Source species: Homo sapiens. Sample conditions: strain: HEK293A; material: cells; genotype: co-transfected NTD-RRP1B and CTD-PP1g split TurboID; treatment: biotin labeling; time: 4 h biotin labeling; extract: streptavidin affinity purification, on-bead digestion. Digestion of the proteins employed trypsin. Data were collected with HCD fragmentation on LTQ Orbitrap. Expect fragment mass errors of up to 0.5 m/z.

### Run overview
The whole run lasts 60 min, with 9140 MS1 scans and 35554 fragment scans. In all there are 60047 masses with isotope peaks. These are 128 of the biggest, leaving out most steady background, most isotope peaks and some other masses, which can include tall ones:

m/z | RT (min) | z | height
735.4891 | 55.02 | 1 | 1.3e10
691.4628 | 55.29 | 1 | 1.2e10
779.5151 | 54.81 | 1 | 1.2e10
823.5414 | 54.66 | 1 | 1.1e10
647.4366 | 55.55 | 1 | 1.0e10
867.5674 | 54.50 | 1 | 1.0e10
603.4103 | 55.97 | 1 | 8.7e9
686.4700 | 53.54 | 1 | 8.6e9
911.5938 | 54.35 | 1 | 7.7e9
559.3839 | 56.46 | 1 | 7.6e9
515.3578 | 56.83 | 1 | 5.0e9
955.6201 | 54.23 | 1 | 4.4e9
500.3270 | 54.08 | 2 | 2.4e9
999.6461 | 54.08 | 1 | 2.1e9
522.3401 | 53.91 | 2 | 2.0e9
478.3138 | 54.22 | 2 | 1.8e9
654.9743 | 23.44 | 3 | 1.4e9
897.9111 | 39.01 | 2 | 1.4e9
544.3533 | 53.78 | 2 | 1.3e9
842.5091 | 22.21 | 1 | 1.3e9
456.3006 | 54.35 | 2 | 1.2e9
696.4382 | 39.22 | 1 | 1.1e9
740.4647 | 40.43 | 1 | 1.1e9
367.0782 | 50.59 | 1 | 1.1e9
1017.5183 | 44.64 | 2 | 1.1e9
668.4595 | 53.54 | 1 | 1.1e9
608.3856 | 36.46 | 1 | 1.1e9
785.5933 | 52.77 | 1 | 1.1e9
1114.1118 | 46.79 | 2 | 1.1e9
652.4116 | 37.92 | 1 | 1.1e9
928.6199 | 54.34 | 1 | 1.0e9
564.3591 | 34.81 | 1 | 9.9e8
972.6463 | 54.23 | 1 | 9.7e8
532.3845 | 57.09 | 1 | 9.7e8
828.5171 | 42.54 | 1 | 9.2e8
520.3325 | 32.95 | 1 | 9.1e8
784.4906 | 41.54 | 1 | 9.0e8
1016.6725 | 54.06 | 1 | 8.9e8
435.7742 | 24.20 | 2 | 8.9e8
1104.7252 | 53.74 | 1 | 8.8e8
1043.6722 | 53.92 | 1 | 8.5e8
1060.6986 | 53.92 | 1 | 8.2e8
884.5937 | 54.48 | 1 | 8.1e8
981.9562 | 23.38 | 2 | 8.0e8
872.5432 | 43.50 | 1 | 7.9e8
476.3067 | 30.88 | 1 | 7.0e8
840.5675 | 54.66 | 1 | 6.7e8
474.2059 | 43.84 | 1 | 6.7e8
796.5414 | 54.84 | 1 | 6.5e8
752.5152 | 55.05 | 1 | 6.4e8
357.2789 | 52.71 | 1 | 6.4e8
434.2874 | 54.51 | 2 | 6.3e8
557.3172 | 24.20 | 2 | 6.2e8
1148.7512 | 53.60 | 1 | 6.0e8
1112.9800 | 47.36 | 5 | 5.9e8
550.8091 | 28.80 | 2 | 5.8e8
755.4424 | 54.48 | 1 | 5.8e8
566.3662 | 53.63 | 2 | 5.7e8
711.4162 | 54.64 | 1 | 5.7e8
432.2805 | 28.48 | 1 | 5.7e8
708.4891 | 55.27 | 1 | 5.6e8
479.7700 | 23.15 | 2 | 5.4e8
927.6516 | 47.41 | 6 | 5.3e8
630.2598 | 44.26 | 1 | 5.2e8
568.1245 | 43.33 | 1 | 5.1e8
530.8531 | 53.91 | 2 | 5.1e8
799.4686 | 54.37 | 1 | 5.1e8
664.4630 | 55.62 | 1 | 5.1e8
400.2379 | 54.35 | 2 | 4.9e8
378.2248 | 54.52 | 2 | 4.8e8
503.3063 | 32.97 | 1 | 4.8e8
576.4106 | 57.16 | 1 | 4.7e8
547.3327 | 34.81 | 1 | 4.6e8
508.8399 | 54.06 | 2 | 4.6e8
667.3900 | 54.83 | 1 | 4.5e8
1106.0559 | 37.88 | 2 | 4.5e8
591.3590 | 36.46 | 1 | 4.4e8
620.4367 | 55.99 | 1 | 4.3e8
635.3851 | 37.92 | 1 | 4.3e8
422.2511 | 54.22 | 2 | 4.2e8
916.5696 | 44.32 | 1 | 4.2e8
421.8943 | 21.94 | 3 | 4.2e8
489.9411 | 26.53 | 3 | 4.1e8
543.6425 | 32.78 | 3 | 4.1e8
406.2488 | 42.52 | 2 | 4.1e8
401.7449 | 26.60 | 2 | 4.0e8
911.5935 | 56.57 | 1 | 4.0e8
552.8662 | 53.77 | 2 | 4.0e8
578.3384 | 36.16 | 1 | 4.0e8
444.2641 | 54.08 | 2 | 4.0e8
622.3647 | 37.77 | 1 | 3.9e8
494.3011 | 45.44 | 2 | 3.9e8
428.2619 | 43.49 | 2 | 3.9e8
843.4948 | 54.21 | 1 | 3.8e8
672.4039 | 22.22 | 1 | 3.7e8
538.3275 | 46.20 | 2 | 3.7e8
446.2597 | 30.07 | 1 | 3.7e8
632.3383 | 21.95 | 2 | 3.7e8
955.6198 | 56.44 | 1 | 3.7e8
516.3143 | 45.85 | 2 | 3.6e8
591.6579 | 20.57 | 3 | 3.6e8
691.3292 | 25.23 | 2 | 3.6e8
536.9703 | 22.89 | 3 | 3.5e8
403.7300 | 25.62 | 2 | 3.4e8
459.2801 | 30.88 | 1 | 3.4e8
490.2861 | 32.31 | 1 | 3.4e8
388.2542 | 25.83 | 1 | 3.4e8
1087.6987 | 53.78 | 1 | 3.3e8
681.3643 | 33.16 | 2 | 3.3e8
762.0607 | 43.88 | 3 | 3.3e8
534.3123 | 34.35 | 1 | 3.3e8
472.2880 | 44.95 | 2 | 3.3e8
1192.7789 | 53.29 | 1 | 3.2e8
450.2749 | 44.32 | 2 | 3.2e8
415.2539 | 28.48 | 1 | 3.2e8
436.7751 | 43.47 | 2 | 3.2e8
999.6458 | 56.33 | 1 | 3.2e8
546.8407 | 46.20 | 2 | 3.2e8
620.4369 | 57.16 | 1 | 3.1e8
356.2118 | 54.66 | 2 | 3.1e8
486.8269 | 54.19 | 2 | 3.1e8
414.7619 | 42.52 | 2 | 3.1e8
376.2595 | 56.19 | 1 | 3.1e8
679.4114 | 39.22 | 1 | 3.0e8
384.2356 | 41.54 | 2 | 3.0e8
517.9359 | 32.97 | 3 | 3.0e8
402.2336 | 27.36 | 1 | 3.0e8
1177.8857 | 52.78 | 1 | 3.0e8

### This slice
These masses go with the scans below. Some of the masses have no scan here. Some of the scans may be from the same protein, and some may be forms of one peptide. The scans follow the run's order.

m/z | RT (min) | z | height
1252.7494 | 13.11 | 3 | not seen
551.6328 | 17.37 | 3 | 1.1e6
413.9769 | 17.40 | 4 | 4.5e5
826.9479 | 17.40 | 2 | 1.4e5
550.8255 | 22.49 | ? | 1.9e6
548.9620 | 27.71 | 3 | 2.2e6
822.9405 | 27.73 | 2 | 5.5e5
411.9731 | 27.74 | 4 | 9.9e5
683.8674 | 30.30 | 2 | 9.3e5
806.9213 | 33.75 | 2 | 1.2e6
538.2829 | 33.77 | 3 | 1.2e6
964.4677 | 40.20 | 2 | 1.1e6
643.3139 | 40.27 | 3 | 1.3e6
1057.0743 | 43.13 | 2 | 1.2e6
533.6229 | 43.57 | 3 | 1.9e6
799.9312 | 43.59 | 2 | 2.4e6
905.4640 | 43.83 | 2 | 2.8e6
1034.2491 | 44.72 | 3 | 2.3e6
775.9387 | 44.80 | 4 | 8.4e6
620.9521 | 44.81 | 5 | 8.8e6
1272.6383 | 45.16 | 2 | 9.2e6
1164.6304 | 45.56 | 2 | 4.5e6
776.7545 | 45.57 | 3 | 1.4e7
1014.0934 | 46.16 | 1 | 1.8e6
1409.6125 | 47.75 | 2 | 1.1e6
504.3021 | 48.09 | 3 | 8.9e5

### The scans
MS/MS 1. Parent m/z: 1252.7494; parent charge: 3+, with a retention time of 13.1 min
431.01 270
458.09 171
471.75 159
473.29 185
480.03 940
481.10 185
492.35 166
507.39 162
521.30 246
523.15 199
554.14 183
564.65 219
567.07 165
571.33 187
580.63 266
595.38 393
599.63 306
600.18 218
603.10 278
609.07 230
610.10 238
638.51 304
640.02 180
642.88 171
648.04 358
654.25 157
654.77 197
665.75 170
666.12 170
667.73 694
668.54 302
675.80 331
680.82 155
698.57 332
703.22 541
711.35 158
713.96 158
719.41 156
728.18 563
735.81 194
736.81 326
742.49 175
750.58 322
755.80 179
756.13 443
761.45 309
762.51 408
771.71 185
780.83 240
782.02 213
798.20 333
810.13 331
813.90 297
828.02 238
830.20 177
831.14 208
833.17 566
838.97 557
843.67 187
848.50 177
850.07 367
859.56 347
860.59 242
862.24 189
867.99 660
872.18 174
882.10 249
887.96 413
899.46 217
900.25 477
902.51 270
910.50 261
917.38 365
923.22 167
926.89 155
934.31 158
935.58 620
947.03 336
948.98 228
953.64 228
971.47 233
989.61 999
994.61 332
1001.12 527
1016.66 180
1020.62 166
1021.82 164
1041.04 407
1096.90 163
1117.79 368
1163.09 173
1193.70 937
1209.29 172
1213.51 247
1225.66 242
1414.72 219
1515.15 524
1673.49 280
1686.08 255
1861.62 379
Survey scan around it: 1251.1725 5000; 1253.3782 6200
Fragment ions: 600.18 (y6); 728.18 (y23³⁺); 680.82 (b13²⁺); 900.25 (b17²⁺); 1041.04 (b20²⁺ +PLA); 755.80 (b22³⁺ +SP); 1414.72 (y15-H2O); 843.67 (b16²⁺ or b9-H2O); 910.50 (y9-H2O or b28³⁺); 1686.08 (b16 or y35²⁺)
Top candidate: RLLGLGGPPRPFVVLLLPLASPGAPPAAPTRASPLGAR with an M+3 precursor
Confidence: 30%
Protein: Ataxin-2 (ATXN2, Q99700), if the peptide is right

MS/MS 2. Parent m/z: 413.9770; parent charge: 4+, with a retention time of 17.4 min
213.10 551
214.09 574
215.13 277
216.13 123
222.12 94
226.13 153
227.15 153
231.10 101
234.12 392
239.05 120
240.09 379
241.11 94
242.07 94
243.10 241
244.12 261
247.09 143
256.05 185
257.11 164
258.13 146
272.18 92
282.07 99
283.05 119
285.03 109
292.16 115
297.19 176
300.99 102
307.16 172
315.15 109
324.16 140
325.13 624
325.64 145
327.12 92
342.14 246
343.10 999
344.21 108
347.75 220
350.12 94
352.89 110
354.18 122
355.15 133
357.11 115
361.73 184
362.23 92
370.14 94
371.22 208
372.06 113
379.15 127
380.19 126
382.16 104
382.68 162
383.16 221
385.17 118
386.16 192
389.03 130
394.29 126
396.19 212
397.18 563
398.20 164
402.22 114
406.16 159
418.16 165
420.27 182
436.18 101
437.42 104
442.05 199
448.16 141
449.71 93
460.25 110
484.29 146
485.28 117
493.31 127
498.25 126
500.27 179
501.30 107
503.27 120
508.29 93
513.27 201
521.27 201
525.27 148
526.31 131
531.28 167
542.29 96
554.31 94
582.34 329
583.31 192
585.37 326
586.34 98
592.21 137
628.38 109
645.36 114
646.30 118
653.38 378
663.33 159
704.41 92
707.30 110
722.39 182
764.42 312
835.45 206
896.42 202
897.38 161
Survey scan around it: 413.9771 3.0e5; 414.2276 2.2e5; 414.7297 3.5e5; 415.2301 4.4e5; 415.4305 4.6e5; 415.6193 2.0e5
Fragment ions: 234.12 (y2 +SK); 397.18 (y3 +Y); 525.27 (y4 +K); 582.34 (y5 +G); 653.38 (y6 +A); 896.42 (y8 +DQ); 498.25 (y9²⁺ +V); 585.37 (y11²⁺ +SS); 227.15 (b2 +LL); 484.29 (b4 +EK); 554.31 (b5-NH3); 379.15 (y3-H2O or b7²⁺); 398.20 (y3 iso1)
Top candidate: LLEKSSVDQAGKYSK
Confidence: 99%
Protein: U3 small nucleolar ribonucleoprotein protein MPP10 (MPHOSPH10, O00566)

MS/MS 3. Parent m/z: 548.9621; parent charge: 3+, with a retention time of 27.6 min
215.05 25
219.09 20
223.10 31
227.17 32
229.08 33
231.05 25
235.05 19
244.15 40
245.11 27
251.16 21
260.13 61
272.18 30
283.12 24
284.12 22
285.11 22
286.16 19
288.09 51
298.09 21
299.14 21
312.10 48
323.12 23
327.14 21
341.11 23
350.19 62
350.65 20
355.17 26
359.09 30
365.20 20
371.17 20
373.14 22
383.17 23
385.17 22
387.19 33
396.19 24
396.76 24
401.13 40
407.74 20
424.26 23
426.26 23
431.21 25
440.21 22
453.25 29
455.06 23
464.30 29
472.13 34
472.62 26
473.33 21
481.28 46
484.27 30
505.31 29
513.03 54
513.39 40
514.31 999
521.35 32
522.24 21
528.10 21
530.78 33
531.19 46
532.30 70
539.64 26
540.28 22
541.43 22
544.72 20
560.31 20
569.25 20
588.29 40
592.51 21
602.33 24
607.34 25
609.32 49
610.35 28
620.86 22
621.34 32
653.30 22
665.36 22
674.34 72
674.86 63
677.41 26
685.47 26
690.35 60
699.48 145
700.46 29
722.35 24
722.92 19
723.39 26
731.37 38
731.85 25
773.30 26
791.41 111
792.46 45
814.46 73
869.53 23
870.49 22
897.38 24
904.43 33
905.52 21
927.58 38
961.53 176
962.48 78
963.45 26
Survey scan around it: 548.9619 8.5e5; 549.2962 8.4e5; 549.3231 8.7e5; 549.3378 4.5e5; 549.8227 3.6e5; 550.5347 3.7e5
Fragment ions: 312.10 (y2 +HR); 440.21 (y3 +K); 690.35 (y5 +SY); 791.41 (y6 +T); 904.43 (y7 +L); 961.53 (y8 +G); 355.17 (b4); 792.46 (y6 iso1); 905.52 (y7 iso1); 962.48 (y8 iso1)
Top candidate: ALIGDDVGLTSYKHR
Confidence: 99%
Protein: Nuclear cap-binding protein subunit 3 (NCBP3, Q53F19)

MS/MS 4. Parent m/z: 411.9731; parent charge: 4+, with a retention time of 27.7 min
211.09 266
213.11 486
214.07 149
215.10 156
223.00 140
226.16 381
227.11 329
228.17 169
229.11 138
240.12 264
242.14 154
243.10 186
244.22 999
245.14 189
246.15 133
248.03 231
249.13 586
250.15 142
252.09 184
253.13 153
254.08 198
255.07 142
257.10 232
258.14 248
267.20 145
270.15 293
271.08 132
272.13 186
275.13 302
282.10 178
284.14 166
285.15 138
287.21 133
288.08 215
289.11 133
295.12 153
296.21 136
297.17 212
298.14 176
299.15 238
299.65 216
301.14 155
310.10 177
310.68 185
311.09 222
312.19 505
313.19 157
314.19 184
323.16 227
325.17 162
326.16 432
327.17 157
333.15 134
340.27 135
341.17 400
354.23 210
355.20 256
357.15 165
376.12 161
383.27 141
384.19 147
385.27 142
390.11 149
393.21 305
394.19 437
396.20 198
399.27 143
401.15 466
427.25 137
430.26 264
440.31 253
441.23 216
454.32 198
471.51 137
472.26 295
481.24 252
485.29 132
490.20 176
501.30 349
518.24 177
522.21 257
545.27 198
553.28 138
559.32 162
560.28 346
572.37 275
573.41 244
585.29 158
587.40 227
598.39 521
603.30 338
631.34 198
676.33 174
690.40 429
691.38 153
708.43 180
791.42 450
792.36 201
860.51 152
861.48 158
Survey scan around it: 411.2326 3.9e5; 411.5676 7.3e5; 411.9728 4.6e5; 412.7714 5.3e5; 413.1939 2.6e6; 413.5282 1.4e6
Same neutral mass as scan 3, at another charge and at about the same time. Recurring here: scan 3's b4, y2, y3, y5 and y6.
Fragment ions: 312.19 (y2 +HR); 440.31 (y3 +K); 603.30 (y4 +Y); 690.40 (y5 +S); 791.42 (y6 +T); 481.24 (y8²⁺ +GL); 355.20 (b4); 585.29 (b6 or y4-H2O); 691.38 (y5 iso1); 792.36 (y6 iso1)
Top candidate: ALIGDDVGLTSYKHR
Confidence: 90%
Protein: Nuclear cap-binding protein subunit 3 (NCBP3, Q53F19)

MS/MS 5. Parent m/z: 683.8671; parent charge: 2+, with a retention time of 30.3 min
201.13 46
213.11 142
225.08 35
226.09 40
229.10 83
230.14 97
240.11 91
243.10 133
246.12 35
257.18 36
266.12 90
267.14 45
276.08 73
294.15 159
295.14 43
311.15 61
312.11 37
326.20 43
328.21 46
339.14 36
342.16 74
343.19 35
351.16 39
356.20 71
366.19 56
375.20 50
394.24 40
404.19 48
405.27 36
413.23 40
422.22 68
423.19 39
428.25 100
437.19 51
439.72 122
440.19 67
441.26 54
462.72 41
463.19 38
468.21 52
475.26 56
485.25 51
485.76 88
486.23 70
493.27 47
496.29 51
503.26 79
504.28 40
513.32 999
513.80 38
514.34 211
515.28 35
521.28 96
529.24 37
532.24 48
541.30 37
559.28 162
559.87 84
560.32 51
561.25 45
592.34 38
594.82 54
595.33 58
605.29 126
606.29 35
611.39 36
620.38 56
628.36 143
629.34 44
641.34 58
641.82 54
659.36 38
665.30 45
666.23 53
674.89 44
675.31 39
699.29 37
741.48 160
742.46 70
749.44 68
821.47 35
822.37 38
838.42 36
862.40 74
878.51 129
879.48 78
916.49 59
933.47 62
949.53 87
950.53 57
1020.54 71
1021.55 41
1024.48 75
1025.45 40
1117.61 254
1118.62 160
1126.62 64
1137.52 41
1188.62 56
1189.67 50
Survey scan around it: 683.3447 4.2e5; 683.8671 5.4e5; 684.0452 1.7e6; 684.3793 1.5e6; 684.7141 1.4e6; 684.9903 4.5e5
Fragment ions: none made
Top candidate: no reliable match

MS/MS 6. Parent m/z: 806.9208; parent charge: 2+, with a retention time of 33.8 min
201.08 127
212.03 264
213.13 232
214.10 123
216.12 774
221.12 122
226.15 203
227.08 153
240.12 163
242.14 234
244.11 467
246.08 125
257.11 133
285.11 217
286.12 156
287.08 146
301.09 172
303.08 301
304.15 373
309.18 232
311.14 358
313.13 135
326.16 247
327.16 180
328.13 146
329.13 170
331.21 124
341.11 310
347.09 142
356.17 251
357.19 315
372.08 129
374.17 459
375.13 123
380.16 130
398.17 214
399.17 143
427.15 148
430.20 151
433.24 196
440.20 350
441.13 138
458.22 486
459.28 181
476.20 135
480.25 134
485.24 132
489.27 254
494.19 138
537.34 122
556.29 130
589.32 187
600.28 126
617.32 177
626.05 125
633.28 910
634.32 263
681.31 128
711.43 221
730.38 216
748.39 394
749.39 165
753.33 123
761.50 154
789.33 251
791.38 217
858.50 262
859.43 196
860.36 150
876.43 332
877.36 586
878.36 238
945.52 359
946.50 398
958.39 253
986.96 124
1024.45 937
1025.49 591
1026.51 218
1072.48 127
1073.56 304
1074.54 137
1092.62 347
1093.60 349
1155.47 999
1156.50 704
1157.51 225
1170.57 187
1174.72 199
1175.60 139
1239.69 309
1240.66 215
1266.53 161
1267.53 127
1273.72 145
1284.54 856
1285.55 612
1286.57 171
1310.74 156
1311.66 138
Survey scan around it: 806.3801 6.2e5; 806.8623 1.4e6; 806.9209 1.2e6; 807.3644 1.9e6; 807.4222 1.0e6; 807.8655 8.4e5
Fragment ions: 246.08 (y2 +VK); 489.27 (y4 +DQ); 617.32 (y5 +Q); 730.38 (y6 +L); 858.50 (y7 +K); 945.52 (y8 +S); 1092.62 (y9 +F); 1239.69 (y10 +F); 1310.74 (y11 +A); 303.08 (b3 +SSQ); 600.28 (y5-NH3); 285.11 (b3-H2O); 356.17 (b4-H2O); 357.19 (b4-NH3 or y3-NH3); 374.17 (b4 or y3); 1240.66 (y10 iso1); 1311.66 (y11 iso1)
Top candidate: SSQAFFSKLQDQVK
Confidence: 90%
Protein: U3 small nucleolar ribonucleoprotein protein MPP10 (MPHOSPH10, O00566)

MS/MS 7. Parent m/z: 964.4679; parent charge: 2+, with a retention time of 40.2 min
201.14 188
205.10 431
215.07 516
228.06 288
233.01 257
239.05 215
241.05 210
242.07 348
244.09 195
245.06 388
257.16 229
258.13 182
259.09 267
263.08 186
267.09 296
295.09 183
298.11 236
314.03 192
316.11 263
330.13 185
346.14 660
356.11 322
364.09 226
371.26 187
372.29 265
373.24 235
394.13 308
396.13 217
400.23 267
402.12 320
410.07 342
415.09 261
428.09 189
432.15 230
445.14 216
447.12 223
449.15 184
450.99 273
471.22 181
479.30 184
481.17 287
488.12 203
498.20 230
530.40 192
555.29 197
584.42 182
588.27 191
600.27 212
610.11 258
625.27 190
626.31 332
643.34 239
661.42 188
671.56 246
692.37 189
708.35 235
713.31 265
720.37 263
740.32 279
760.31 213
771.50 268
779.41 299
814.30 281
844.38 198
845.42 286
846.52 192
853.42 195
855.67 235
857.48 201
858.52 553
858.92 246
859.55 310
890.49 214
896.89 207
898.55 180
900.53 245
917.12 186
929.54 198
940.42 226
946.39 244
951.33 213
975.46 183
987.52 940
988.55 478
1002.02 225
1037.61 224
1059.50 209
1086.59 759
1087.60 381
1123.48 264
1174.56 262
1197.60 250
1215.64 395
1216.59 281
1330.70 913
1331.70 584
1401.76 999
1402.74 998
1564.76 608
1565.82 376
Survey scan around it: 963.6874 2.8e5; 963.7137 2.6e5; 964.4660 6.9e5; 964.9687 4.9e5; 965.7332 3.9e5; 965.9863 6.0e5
Fragment ions: 402.12 (y3 +NIR); 530.40 (y4 +K); 643.34 (y5 +L); 771.50 (y6 +Q); 858.52 (y7 +S); 987.52 (y8 +E); 1086.59 (y9 +V); 1215.64 (y10 +E); 1330.70 (y11 +D); 1401.76 (y12 +A); 1564.76 (y13 +Y); 233.01 (b2 +MT); 364.09 (b3 +M); 713.31 (b6 +YAD); 1197.60 (y10-H2O); 215.07 (b2-H2O); 346.14 (b3-H2O); 205.10 (a2); 814.30 (a7); 988.55 (y8 iso1); 1087.60 (y9 iso1); 1216.59 (y10 iso1); 1331.70 (y11 iso1); 1402.74 (y12 iso1); 1565.82 (y13 iso1)
Top candidate: MTMYADEVESQLKNIR
Confidence: 99%
Protein: Nuclear cap-binding protein subunit 3 (NCBP3, Q53F19)

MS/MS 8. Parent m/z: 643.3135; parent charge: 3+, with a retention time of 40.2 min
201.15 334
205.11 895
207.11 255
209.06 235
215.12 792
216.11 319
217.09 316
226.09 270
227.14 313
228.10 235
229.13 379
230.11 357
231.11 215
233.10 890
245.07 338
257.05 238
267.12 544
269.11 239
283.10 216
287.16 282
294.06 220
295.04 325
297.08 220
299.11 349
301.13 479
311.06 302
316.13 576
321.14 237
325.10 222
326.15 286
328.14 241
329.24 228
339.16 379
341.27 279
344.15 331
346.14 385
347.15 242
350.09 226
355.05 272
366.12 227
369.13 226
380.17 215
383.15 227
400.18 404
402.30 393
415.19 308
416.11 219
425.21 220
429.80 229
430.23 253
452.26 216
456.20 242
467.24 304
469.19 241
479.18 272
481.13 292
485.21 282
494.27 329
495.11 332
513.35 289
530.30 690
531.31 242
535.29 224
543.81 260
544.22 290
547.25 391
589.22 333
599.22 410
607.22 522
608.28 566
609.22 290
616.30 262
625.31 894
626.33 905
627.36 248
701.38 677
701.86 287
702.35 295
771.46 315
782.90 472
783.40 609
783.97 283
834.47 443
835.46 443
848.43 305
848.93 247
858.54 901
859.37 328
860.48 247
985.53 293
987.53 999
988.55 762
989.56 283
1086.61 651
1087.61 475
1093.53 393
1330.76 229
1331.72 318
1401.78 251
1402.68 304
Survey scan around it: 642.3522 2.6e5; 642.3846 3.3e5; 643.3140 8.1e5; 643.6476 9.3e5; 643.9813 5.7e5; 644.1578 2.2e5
Same neutral mass as scan 7, in a different charge state and at about the same time. The peaks in common include that scan's y3, y4, y6, y7, y8, y9, y11 and y12.
Fragment ions: 402.30 (y3 +NIR); 530.30 (y4 +K); 771.46 (y6 +QL); 858.54 (y7 +S); 429.80 (y7²⁺); 987.53 (y8 +E); 494.27 (y8²⁺); 1086.61 (y9 +V); 544.22 (y9²⁺); 608.28 (y10²⁺ +E); 1330.76 (y11 +D); 1401.78 (y12 +A); 701.38 (y12²⁺); 783.40 (y13²⁺ +Y); 848.43 (y14²⁺ +M); 233.10 (b2 +MT); 513.35 (y4-NH3); 215.12 (b2-H2O); 346.14 (b3-H2O); 205.11 (a2); 531.31 (y4 iso1); 859.37 (y7 iso1); 988.55 (y8 iso1); 1087.61 (y9 iso1)
Top candidate: MTMYADEVESQLKNIR
Confidence: 99%
Protein: Nuclear cap-binding protein subunit 3 (NCBP3, Q53F19)

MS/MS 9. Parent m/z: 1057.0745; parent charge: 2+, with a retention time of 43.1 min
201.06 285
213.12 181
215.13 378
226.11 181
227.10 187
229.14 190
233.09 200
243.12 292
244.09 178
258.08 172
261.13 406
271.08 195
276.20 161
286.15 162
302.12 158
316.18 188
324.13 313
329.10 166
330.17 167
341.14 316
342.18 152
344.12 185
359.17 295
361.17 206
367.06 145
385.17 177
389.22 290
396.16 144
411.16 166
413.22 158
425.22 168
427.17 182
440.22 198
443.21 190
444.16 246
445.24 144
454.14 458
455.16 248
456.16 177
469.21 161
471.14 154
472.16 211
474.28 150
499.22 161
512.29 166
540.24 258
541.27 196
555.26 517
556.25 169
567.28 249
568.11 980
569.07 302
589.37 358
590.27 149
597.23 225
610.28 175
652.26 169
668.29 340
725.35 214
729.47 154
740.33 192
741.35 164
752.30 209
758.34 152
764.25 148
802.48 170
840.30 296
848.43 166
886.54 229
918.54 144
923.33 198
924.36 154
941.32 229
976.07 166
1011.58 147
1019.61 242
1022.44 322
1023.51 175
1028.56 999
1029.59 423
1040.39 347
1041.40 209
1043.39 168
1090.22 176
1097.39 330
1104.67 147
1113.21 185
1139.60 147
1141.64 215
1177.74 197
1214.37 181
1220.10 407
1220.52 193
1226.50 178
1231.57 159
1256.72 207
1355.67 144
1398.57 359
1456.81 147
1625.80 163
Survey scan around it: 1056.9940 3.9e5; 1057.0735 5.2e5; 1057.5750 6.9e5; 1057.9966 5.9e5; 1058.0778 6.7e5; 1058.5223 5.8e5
Fragment ions: 361.17 (y3 +TLK); 474.28 (y4 +I); 589.37 (y5 +D); 802.48 (y7 +NV); 1028.56 (y9 +PE); 1141.64 (y10 +I); 1256.72 (y11 +D); 1355.67 (y12 +V); 1456.81 (y13 +T); 215.13 (b2 +TI); 758.34 (b7); 243.12 (y2-NH3); 344.12 (y3-NH3); 1011.58 (y9-NH3); 512.29 (b5-NH3); 740.33 (b7-H2O); 840.30 (b8-NH3); 590.27 (y5 iso1); 1029.59 (y9 iso1)
Top candidate: TILSNQTVDIPENVDITLK
Confidence: 99%
Protein: Large ribosomal subunit protein uL6 (RPL9, P32969)

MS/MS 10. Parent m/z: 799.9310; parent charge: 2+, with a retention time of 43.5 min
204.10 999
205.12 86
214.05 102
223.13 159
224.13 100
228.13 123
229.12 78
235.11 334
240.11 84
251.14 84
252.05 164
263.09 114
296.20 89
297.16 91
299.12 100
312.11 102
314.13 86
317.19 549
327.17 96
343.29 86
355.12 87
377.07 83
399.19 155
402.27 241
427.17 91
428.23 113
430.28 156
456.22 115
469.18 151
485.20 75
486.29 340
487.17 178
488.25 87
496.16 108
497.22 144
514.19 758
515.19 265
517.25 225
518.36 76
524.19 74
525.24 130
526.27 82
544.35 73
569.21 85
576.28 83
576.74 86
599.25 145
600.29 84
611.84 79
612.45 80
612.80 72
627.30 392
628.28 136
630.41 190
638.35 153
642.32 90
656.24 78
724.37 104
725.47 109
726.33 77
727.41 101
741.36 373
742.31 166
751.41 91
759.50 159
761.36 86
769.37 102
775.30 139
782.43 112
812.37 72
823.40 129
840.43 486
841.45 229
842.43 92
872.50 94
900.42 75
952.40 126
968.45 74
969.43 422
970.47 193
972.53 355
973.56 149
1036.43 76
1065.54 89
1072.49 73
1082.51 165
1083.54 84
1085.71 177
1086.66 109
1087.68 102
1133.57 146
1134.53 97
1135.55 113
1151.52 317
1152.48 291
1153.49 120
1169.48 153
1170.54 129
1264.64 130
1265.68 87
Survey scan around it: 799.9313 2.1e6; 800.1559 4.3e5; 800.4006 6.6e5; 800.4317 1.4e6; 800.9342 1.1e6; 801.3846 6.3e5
Fragment ions: 204.10 (y2 +GK); 317.19 (y3 +L); 430.28 (y4 +L); 517.25 (y5 +S); 630.41 (y6 +L); 759.50 (y7 +E); 972.53 (y9 +NV); 1085.71 (y10 +I); 611.84 (y11²⁺ +H); 263.09 (b2 +DF); 377.07 (b3 +N); 514.19 (b4 +H); 627.30 (b5 +I); 741.36 (b6 +N); 840.43 (b7 +V); 969.43 (b8 +E); 485.20 (b8²⁺); 1082.51 (b9 +L); 1169.48 (b10 +S); 496.16 (b4-H2O); 497.22 (b4-NH3); 724.37 (b6-NH3); 823.40 (b7-NH3); 952.40 (b8-NH3); 1065.54 (b9-NH3); 1151.52 (b10-H2O); 1264.64 (b11-H2O); 235.11 (a2); 599.25 (a5); 812.37 (a7); 515.19 (b4 iso1); 518.36 (y5 iso1); 628.28 (b5 iso1); 742.31 (b6 iso1); 970.47 (b8 iso1); 973.56 (y9 iso1); 1083.54 (b9 iso1); 1086.66 (y10 iso1); 1170.54 (b10 iso1); 1265.68 (b11-H2O iso1)
Top candidate: DFNHINVELSLLGK
Confidence: 99%
Protein: Large ribosomal subunit protein uL6 (RPL9, P32969)

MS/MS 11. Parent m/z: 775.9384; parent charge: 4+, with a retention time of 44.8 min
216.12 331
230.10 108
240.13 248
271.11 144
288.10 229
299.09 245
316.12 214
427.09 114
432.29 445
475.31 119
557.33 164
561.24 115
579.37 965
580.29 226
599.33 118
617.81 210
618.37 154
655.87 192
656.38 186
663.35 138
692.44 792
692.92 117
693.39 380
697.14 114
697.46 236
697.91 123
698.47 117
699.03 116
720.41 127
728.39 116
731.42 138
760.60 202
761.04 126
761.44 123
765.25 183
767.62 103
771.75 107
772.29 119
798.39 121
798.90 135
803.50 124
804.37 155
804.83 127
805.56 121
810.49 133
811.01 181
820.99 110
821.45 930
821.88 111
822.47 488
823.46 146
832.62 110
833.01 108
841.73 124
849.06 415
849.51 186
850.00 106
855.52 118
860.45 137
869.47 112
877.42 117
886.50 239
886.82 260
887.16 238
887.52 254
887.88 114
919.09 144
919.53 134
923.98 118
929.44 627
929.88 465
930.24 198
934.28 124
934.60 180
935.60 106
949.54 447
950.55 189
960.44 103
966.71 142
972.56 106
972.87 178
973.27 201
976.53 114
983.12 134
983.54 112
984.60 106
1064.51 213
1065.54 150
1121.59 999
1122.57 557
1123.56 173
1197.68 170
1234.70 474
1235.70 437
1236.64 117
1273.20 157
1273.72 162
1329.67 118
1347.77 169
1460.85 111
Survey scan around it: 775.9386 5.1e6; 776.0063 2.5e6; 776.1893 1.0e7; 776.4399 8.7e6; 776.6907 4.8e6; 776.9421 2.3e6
Fragment ions: 432.29 (y4); 579.37 (y5 +F); 692.44 (y6 +I); 821.45 (y7 +E); 949.54 (y8 +K); 475.31 (y8²⁺); 1064.51 (y9 +D); 1121.59 (y10 +G); 1234.70 (y11 +I); 1347.77 (y12 +I); 1460.85 (y13 +L); 731.42 (y13²⁺); 1273.20 (y22²⁺); 849.06 (y22³⁺); 929.44 (y24³⁺ +KL); 316.12 (b2 +WE); 557.33 (b4 +KL); 820.99 (b13²⁺); 877.42 (b14²⁺ +L); 934.28 (b15²⁺ +I); 288.10 (a2); 771.75 (precursor-H2O⁴⁺); 580.29 (y5 iso1); 950.55 (y8 iso1); 1065.54 (y9 iso1); 1122.57 (y10 iso1); 1235.70 (y11 iso1)
Top candidate: WEKLDNFINRPVKLIIGDKEIFGISR
Confidence: 99%
Protein: Bifunctional ligase/repressor BirA (birA, P06709, Escherichia coli), a common contaminant

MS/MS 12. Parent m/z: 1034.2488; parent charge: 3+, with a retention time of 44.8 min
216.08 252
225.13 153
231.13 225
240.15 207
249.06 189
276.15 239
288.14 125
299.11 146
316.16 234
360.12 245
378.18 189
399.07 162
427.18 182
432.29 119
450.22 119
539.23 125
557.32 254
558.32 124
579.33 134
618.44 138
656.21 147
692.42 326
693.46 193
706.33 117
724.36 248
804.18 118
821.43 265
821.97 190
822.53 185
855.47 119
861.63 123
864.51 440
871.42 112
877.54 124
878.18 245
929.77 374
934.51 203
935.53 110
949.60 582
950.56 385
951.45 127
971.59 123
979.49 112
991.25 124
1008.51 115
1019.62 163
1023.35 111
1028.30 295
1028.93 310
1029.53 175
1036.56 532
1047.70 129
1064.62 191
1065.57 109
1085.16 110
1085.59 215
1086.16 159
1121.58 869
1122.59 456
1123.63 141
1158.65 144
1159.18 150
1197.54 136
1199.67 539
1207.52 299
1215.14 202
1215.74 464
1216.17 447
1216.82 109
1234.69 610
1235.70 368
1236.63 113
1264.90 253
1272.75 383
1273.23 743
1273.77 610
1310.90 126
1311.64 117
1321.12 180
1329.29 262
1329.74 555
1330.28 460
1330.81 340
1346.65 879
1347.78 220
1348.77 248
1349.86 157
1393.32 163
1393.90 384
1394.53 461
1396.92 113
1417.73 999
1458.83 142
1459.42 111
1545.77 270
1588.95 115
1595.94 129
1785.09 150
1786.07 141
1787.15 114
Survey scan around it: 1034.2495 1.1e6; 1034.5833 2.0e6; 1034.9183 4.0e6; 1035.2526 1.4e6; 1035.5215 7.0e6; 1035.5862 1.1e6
Same neutral mass as scan 11, in a different charge state and at about the same time. Shared peaks include that scan's y5, y6, y7, y8, y9, y10, y11 and y22²⁺.
Fragment ions: 432.29 (y4); 579.33 (y5 +F); 692.42 (y6 +I); 821.43 (y7 +E); 949.60 (y8 +K); 1064.62 (y9 +D); 1121.58 (y10 +G); 1234.69 (y11 +I); 1588.95 (y14 +KLI); 1785.09 (y16 +PV); 1158.65 (y20²⁺); 1215.14 (y21²⁺ +N); 1272.75 (y22²⁺ +D); 1329.74 (y23²⁺ +L); 1393.32 (y24²⁺ +K); 316.16 (b2 +WE); 557.32 (b4 +KL); 877.54 (b14²⁺); 934.51 (b15²⁺ +I); 427.18 (b3-NH3); 539.23 (b4-H2O); 288.14 (a2); 558.32 (b4 iso1); 693.46 (y6 iso1); 950.56 (y8 iso1); 1065.57 (y9 iso1); 1122.59 (y10 iso1); 1235.70 (y11 iso1); 1786.07 (y16 iso1)
Top candidate: WEKLDNFINRPVKLIIGDKEIFGISR
Confidence: 99%
Protein: Bifunctional ligase/repressor BirA (birA, P06709, Escherichia coli), a common contaminant

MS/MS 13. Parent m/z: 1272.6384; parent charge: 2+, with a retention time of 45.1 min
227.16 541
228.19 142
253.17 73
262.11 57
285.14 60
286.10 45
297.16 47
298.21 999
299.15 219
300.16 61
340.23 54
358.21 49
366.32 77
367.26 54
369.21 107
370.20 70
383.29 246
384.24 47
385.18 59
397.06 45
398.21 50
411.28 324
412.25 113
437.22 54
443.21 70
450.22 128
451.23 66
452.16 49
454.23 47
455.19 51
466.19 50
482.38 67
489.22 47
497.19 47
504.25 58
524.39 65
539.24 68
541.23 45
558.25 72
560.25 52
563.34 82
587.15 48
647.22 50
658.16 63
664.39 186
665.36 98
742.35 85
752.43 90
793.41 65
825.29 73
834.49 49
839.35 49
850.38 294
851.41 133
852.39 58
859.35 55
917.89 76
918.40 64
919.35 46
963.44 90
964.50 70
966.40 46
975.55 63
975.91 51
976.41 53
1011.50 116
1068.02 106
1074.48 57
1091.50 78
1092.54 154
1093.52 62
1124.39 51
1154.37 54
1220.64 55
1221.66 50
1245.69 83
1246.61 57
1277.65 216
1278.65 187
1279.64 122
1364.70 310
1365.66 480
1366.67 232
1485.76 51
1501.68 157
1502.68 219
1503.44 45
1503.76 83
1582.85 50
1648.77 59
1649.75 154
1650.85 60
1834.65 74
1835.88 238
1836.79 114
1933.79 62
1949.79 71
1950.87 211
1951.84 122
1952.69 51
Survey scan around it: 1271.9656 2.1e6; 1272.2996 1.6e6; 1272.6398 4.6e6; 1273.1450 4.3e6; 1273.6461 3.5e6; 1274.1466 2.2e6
Fragment ions: 262.11 (y2 +SR); 450.22 (y4 +GM); 563.34 (y5 +L); 664.39 (y6 +T); 793.41 (y7 +E); 850.38 (y8 +G); 963.44 (y9 +L); 1092.54 (y10 +Q[Deamidated]); 1365.66 (y13 +SGE); 1502.68 (y14 +H); 1649.75 (y15 +F); 1835.88 (y17 +GE); 918.40 (y17²⁺); 1949.79 (y18 +N); 975.55 (y18²⁺); 227.16 (b2 +LI); 298.21 (b3 +A); 411.28 (b4 +L); 524.39 (b5 +L); 1074.48 (y10-H2O); 1485.76 (y14-NH3); 383.29 (a4); 412.25 (b4 iso1); 665.36 (y6 iso1); 851.41 (y8 iso1); 964.50 (y9 iso1); 1093.52 (y10 iso1); 1366.67 (y13 iso1); 1650.85 (y15 iso1); 1836.79 (y17 iso1)
Top candidate: LIALLANGEFHSGEQ[Deamidated]LGETLGMSR
Confidence: 60%
Also possible: LIALLAN[Deamidated]GEFHSGEQLGETLGMSR (30%)
Same sequence; the site is what is uncertain.
Protein: Bifunctional ligase/repressor BirA (birA, P06709, Escherichia coli), a common contaminant

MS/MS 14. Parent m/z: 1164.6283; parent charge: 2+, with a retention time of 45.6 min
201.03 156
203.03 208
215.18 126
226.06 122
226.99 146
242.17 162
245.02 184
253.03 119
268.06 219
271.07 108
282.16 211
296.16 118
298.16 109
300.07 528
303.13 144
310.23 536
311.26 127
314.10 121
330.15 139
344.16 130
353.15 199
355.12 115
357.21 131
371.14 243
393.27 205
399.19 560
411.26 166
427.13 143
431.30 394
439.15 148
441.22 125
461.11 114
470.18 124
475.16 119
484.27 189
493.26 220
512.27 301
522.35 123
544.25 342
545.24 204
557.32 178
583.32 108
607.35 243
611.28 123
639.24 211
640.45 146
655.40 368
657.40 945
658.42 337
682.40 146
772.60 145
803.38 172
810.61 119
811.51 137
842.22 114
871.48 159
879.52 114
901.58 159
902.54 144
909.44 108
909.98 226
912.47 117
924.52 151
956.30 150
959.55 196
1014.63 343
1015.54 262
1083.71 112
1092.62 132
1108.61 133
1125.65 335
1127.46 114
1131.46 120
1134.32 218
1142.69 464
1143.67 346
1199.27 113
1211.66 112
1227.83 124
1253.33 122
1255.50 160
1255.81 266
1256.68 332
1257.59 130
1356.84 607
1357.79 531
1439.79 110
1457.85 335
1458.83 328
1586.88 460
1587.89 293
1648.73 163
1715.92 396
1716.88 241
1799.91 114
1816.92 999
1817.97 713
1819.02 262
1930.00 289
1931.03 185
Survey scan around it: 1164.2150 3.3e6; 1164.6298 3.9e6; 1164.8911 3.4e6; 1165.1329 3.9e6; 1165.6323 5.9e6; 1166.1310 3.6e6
Fragment ions: 303.13 (y2 +QR); 431.30 (y3 +K); 544.25 (y4 +I); 657.40 (y5 +I); 772.60 (y6 +D); 901.58 (y7 +E); 1014.63 (y8 +L); 1142.69 (y9 +Q); 1255.81 (y10 +L); 1356.84 (y11 +T); 1457.85 (y12 +T); 1586.88 (y13 +E); 1715.92 (y14 +E); 1816.92 (y15 +T); 1930.00 (y16 +I); 203.03 (b2 +MA); 300.07 (b3 +P); 399.19 (b4 +V); 512.27 (b5 +I); 871.48 (b8 +TEE); 1125.65 (y9-NH3); 1439.79 (y12-H2O); 1799.91 (y15-NH3); 282.16 (b3-H2O); 371.14 (a4); 484.27 (a5); 658.42 (y5 iso1); 1015.54 (y8 iso1); 1143.67 (y9 iso1); 1357.79 (y11 iso1); 1458.83 (y12 iso1); 1587.89 (y13 iso1); 1716.88 (y14 iso1); 1817.97 (y15 iso1); 1931.03 (y16 iso1)
Top candidate: MAPVITEETTLQLEDIIKQR
Confidence: 99%
Protein: U3 small nucleolar ribonucleoprotein protein MPP10 (MPHOSPH10, O00566)

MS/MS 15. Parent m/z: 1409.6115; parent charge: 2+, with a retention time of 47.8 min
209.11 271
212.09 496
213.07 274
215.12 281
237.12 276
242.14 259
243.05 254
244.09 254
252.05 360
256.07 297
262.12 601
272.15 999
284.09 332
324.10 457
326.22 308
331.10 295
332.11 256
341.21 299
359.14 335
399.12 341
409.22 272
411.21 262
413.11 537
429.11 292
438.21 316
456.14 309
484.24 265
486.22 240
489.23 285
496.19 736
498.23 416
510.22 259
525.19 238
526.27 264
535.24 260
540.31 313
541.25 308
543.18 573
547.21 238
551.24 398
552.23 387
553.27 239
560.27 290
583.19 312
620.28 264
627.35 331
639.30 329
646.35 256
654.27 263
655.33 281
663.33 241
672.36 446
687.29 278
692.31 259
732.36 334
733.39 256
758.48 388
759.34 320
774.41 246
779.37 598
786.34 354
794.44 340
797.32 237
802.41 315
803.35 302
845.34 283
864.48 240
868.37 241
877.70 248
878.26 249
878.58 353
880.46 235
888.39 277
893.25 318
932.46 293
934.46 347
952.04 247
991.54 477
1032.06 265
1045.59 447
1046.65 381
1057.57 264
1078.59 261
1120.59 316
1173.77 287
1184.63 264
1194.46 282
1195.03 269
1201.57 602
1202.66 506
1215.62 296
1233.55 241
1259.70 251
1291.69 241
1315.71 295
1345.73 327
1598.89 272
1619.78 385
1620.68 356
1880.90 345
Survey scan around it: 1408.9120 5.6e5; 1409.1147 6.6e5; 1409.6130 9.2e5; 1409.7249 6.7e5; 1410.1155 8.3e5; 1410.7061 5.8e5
Fragment ions: none made
Top candidate: no reliable match

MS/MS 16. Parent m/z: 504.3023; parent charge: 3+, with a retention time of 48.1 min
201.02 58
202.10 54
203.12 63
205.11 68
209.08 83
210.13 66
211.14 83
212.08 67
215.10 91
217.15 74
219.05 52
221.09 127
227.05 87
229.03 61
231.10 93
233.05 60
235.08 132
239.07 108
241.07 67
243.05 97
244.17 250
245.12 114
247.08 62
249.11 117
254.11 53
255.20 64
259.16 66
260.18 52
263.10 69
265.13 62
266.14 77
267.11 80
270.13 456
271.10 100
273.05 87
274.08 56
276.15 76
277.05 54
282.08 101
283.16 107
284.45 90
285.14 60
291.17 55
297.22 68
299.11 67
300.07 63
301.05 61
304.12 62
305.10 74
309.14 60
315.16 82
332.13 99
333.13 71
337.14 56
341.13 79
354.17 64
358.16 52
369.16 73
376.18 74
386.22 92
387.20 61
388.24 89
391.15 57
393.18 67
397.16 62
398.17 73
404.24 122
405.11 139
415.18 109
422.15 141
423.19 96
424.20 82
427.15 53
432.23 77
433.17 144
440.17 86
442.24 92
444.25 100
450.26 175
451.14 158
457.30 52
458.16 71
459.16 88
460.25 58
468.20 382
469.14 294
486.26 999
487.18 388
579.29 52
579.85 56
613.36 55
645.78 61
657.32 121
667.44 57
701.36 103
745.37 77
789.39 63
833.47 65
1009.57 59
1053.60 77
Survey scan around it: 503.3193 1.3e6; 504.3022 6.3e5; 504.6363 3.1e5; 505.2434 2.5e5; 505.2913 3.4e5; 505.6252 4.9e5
Fragment ions: none made
Top candidate: not identified

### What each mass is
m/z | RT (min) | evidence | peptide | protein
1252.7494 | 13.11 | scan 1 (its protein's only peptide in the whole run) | RLLGLGGPPRPFVVLLLPLASPGAPPAAPTRASPLGAR with an M+3 precursor (only a guess) | ATXN2, if the peptide is right (rests on one peptide)
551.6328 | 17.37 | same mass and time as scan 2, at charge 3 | LLEKSSVDQAGKYSK | MPHOSPH10
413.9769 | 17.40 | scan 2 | LLEKSSVDQAGKYSK | MPHOSPH10
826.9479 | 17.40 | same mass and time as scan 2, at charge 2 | LLEKSSVDQAGKYSK | MPHOSPH10
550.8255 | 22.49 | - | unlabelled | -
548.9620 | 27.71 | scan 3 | ALIGDDVGLTSYKHR | NCBP3
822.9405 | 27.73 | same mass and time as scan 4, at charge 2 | ALIGDDVGLTSYKHR | NCBP3
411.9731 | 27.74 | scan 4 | ALIGDDVGLTSYKHR | NCBP3
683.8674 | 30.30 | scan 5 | unlabelled | -
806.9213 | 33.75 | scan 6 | SSQAFFSKLQDQVK | MPHOSPH10
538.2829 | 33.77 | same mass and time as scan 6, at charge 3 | SSQAFFSKLQDQVK | MPHOSPH10
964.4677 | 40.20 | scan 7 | MTMYADEVESQLKNIR | NCBP3
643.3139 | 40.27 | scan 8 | MTMYADEVESQLKNIR | NCBP3
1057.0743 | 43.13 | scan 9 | TILSNQTVDIPENVDITLK | RPL9
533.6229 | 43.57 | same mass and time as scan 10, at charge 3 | DFNHINVELSLLGK | RPL9
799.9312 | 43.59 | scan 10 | DFNHINVELSLLGK | RPL9
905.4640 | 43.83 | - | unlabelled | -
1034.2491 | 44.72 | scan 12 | WEKLDNFINRPVKLIIGDKEIFGISR | birA of Escherichia coli, a contaminant
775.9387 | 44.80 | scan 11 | WEKLDNFINRPVKLIIGDKEIFGISR | birA of Escherichia coli, a contaminant
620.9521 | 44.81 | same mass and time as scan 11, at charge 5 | WEKLDNFINRPVKLIIGDKEIFGISR | birA of Escherichia coli, a contaminant
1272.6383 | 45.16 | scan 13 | LIALLANGEFHSGEQ[Deamidated]LGETLGMSR (site uncertain) | birA of Escherichia coli, a contaminant
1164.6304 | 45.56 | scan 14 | MAPVITEETTLQLEDIIKQR | MPHOSPH10
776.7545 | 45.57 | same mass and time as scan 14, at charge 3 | MAPVITEETTLQLEDIIKQR | MPHOSPH10
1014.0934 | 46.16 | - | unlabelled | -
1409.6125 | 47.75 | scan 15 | unlabelled | -
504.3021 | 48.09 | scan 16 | unlabelled | -

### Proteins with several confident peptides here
- Scans 2, 6 and 14: 3 peptides of U3 small nucleolar ribonucleoprotein protein MPP10 (MPHOSPH10, O00566). These scans cover residues 413-432, 598-612 and 642-655 of its 681 residues.
- Scans 3, 4, 7 and 8: 2 peptides of Nuclear cap-binding protein subunit 3 (NCBP3, Q53F19). These scans cover residues 317-331 and 422-437 of its 620 residues.
- Scans 9 and 10: 2 peptides of Large ribosomal subunit protein uL6 (RPL9, P32969). These scans cover residues 3-21 and 37-50 of its 192 residues.
- Scans 11, 12 and 13: 2 peptides of Bifunctional ligase/repressor BirA (birA, P06709, Escherichia coli), a common contaminant. These scans cover residues 10-33 and 265-290 of its 321 residues.